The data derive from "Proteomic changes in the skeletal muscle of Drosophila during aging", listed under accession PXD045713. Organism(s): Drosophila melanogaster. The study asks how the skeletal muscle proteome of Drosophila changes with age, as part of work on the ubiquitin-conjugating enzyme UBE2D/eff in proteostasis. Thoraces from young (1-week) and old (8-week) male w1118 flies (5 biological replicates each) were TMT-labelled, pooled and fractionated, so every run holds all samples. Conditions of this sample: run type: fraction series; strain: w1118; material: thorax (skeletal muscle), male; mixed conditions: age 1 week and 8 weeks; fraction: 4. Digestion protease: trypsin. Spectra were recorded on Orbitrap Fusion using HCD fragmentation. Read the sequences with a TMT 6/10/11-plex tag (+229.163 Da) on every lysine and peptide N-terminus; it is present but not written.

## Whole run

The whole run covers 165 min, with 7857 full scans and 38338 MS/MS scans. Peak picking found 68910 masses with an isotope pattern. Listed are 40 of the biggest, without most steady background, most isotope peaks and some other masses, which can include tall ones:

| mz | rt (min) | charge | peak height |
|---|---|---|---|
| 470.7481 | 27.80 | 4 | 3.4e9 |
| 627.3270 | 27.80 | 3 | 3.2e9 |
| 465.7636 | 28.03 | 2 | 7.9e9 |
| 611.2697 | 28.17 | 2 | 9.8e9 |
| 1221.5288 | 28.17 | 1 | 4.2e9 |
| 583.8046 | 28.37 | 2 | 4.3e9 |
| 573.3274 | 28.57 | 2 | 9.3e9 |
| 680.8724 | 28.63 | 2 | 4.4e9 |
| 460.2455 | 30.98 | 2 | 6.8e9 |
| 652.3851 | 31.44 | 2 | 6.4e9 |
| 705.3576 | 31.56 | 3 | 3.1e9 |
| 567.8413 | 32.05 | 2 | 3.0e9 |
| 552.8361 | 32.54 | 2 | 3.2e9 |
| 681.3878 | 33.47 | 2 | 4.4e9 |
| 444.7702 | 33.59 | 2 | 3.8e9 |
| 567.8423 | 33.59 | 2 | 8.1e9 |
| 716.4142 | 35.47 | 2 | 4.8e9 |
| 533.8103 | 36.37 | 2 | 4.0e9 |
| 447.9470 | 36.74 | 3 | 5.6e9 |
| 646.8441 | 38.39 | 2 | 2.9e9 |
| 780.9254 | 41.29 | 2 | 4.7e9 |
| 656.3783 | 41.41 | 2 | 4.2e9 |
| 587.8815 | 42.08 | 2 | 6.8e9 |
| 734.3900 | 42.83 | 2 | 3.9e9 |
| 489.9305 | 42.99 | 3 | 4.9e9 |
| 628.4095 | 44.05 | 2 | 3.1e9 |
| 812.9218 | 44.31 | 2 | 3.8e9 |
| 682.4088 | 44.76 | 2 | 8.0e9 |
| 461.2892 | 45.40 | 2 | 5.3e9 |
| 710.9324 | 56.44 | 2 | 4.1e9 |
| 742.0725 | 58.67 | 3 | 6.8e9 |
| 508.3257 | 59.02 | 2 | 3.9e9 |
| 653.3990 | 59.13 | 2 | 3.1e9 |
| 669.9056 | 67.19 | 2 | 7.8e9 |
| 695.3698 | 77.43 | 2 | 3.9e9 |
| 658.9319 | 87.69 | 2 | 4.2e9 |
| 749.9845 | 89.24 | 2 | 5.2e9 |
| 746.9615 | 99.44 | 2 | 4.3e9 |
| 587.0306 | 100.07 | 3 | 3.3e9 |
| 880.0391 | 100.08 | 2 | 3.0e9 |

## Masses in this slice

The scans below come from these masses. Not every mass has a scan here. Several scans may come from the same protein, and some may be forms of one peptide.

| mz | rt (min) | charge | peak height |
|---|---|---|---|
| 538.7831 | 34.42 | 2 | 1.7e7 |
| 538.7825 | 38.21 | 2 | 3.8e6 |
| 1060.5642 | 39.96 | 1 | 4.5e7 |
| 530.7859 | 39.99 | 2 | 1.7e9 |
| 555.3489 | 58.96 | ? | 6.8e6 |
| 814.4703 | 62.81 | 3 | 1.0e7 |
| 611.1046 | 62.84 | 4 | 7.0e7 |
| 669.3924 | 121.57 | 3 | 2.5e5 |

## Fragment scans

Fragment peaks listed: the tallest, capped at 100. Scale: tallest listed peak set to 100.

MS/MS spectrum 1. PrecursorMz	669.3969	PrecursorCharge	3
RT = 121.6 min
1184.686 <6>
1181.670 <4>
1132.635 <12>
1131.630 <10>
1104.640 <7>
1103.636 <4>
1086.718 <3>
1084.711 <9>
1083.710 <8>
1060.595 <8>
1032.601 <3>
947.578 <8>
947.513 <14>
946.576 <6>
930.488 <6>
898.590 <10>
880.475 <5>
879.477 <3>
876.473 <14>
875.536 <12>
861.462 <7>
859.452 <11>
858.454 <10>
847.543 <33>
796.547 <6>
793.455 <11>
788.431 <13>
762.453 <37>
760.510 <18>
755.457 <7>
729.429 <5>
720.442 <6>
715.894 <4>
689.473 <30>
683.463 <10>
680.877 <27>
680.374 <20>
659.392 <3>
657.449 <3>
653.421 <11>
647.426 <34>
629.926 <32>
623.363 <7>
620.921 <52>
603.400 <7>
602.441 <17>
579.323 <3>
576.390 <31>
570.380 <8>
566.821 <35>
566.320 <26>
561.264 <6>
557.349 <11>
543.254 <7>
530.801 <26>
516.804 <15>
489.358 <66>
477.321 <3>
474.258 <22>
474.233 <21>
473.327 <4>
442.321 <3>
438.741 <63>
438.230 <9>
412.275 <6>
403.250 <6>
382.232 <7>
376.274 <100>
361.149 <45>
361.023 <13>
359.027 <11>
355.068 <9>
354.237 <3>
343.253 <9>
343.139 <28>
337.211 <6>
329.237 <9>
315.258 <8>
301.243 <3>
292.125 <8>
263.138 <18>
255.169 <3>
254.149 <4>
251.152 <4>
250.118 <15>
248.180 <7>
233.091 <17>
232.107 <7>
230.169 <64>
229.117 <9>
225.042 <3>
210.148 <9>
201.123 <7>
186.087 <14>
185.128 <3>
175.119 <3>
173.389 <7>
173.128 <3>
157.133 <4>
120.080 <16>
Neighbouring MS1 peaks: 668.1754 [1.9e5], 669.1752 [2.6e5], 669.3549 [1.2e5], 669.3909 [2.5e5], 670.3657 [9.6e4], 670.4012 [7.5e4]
Fragment assignments: 120.080 imm(F), 230.169 whole tag, 251.152 b2++, 376.274 y1, 438.741 b5++, 474.258 b6++, 489.358 y2, 530.801 b7++, 566.320 b8++, 566.821 b8++ isotope, 576.390 y3, 623.363 y10++, 647.426 y4, 680.374 b10++, 680.877 b10++ isotope, 715.894 b11++, 762.453 y5, 859.452 b5-NH3, 875.536 y6, 876.473 b5, 930.488 b6-NH3, 946.576 y7, 947.513 b6, 1032.601 a7, 1060.595 b7, 1103.636 a8, 1131.630 b8, 1132.635 b8 isotope
Candidate: RDFLDALALDASLK (0.90)
From: Uncharacterized protein, isoform D (Dmel\CG1847, A0A6H2EG45)

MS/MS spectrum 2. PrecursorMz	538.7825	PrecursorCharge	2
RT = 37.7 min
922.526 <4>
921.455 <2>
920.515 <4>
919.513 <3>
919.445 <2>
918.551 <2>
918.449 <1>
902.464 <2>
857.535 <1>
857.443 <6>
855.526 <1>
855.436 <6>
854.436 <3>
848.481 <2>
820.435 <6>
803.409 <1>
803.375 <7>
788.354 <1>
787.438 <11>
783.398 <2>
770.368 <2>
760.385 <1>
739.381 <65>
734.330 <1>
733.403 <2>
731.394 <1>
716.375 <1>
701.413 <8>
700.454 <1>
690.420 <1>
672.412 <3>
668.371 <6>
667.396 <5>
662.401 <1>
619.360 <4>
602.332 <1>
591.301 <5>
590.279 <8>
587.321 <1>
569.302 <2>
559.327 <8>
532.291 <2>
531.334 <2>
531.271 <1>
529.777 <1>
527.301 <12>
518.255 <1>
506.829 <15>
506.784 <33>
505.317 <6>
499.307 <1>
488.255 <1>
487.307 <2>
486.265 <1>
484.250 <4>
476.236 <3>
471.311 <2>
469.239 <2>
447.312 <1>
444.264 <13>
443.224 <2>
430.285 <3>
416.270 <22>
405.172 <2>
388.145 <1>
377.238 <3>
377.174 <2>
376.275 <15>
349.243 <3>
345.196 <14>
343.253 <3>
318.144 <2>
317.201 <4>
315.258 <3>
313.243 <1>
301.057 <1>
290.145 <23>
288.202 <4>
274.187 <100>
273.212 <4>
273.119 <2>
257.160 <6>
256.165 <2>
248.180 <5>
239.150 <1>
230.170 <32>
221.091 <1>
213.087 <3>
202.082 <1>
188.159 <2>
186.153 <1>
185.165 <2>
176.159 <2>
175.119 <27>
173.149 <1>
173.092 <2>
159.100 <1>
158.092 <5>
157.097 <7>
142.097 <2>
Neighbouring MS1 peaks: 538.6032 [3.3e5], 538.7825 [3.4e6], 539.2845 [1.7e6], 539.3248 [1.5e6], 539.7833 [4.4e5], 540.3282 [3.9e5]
Fragment assignments: 158.092 y1-NH3, 175.119 y1, 230.170 whole tag, 257.160 y2-NH3, 274.187 y2, 317.201 a1, 345.196 b1, 416.270 a2, 444.264 b2, 469.239 y4-NH3, 486.265 y4, 506.784 precursor-CH4SO++, 527.301 b3-CH4SO, 529.777 precursor-H2O++, 569.302 y5-CH4SO, 591.301 b3, 668.371 y6-CH4SO, 739.381 b5-CH4SO, 803.375 b5
Candidate: DVM[+15.9949]PDVR (0.95)
From: Glucose-6-phosphate isomerase (Pgi, P52029)

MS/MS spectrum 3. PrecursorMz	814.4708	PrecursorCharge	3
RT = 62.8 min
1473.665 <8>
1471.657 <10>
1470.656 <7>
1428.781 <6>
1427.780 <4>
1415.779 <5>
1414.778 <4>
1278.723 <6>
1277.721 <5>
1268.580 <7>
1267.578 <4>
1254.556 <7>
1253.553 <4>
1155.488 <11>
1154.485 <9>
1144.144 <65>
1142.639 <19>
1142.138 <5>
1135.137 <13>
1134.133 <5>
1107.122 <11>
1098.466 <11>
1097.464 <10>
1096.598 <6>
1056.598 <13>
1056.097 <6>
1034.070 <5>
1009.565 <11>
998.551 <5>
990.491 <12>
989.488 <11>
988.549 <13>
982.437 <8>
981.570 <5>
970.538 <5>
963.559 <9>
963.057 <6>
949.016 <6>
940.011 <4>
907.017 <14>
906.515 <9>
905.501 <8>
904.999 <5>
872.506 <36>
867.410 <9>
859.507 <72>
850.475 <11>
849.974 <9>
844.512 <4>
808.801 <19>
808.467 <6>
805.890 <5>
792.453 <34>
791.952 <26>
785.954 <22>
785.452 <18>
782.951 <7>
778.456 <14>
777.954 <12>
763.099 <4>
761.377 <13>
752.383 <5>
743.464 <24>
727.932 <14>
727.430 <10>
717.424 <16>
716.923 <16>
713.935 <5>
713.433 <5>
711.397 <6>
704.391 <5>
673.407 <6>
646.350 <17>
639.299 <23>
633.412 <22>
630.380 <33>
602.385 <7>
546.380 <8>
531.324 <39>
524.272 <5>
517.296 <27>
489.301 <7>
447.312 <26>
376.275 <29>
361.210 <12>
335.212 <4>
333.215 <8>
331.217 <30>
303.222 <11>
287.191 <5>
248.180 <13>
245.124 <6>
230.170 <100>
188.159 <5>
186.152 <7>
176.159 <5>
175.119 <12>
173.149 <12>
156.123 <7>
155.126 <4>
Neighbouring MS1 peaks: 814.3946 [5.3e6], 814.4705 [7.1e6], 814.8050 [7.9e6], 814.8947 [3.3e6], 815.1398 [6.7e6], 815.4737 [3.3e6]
Fragment assignments: 230.170 whole tag, 303.222 a1, 331.217 b1, 376.275 y1, 447.312 y2, 489.301 a2, 517.296 b2, 546.380 y3, 602.385 a3, 630.380 b3, 633.412 y4, 673.407 y8++, 711.397 internal-EHSK, 716.923 y9++, 717.424 y9++ isotope, 727.430 b8++, 727.932 b8++ isotope, 743.464 b4, 782.951 b9-H2O++, 785.452 y10++, 785.954 y10++ isotope, 791.952 b9++, 792.453 b9++ isotope, 808.467 precursor-H2O+++, 808.801 precursor-NH3+++, 844.512 a5, 849.974 y11++, 850.475 y11++ isotope, 859.507 y6, 872.506 b5, 904.999 b11++, 905.501 b11++ isotope, 906.515 y12++, 907.017 y12++ isotope, 963.057 y13++, 963.559 y13++ isotope, 970.538 y7-H2O, 981.570 a6, 988.549 y7, 1009.565 b6, 1056.097 y14++, 1056.598 y14++ isotope, 1096.598 b7
Candidate: TWLLEHSKEPESVAK (0.99)
From: Glucose-6-phosphate isomerase (Pgi, P52029)
Probable second peptide in the scan: MYDLDDDGVISR, charge 2, m/z 814.39; its peaks: 175.119 y1, 524.272 b2, 531.324 y5, 639.299 b3, 646.350 y6, 752.383 b4, 761.377 y7, 867.410 b5, 982.437 b6, 989.488 y9, 1097.464 b7, 1154.485 b8, 1253.553 b9, 1267.578 y11

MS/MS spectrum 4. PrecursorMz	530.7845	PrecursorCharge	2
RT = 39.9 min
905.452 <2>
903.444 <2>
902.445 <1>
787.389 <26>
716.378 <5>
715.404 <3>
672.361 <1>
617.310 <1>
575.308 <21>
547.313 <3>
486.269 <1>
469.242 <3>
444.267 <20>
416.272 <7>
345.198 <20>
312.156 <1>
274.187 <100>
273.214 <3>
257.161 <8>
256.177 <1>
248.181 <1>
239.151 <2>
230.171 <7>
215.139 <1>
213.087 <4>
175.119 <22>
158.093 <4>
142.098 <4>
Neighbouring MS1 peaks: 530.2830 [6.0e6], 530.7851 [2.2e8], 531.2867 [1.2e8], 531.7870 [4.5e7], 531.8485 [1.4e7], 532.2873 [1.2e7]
Compared with scan 2, the neutral mass is about 16.00 Da lighter. Recurring here: that scan's b1, b2, y1, y2 and y4. Shifted by that mass: that scan's b3 to 575.308, b5 to 787.389.
Fragment assignments: 158.093 y1-NH3, 175.119 y1, 213.087 internal-PD, 230.171 whole tag, 256.177 y2-H2O, 257.161 y2-NH3, 274.187 y2, 312.156 internal-PDV, 345.198 b1, 416.272 a2, 444.267 b2, 469.242 y4-NH3, 486.269 y4, 547.313 a3, 575.308 b3, 617.310 y5, 672.361 b4, 716.378 y6, 787.389 b5
Candidate: DVMPDVR (0.99)
From: Glucose-6-phosphate isomerase (Pgi, P52029)

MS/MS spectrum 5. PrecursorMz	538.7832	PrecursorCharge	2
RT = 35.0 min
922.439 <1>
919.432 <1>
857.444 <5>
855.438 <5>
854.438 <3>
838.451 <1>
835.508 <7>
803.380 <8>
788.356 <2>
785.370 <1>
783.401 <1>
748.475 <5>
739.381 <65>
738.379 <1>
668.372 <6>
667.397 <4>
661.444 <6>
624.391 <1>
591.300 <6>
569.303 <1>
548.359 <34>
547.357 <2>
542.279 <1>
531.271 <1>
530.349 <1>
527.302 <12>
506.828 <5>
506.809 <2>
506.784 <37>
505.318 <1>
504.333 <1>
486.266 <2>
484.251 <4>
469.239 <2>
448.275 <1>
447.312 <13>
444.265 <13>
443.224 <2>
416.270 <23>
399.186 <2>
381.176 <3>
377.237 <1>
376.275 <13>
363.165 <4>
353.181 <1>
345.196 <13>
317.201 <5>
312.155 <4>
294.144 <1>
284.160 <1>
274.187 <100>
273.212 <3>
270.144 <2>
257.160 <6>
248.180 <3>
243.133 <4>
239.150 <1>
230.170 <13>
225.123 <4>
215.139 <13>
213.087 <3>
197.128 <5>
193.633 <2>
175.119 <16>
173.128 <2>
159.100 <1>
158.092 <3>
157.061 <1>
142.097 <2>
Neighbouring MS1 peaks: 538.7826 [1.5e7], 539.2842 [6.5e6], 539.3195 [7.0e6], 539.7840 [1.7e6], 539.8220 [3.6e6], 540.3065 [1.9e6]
The same precursor as scan 2, but 3 min earlier. Recurring here: scan 2's b1, b2, b3, b5, y1, y2 and y4.
Fragment assignments: 158.092 y1-NH3, 175.119 y1, 230.170 whole tag, 257.160 y2-NH3, 274.187 y2, 312.155 internal-PDV, 317.201 a1, 345.196 b1, 416.270 a2, 444.265 b2, 469.239 y4-NH3, 486.266 y4, 506.784 precursor-CH4SO++, 527.302 b3-CH4SO, 569.303 y5-CH4SO, 591.300 b3, 668.372 y6-CH4SO, 739.381 b5-CH4SO, 785.370 b5-H2O, 803.380 b5, 838.451 b6-CH4SO
Candidate: DVM[+15.9949]PDVR (0.95)
From: Glucose-6-phosphate isomerase (Pgi, P52029)

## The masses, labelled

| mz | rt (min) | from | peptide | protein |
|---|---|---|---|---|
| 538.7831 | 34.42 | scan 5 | DVM[+15.9949]PDVR | Pgi |
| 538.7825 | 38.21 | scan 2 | DVM[+15.9949]PDVR | Pgi |
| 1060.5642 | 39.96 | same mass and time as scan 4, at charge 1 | DVMPDVR | Pgi |
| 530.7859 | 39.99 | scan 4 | DVMPDVR | Pgi |
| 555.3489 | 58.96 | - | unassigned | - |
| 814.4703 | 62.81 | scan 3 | TWLLEHSKEPESVAK | Pgi |
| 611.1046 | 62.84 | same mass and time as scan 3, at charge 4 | TWLLEHSKEPESVAK | Pgi |
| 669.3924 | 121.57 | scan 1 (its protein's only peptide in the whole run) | RDFLDALALDASLK | Uncharacterized protein, isoform D (A0A6H2EG45) (rests on one peptide) |

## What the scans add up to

- Scans 2, 3, 4 and 5: 2 peptides of Glucose-6-phosphate isomerase (Pgi, P52029). These scans cover residues 122-128 and 231-245 of its 558 residues.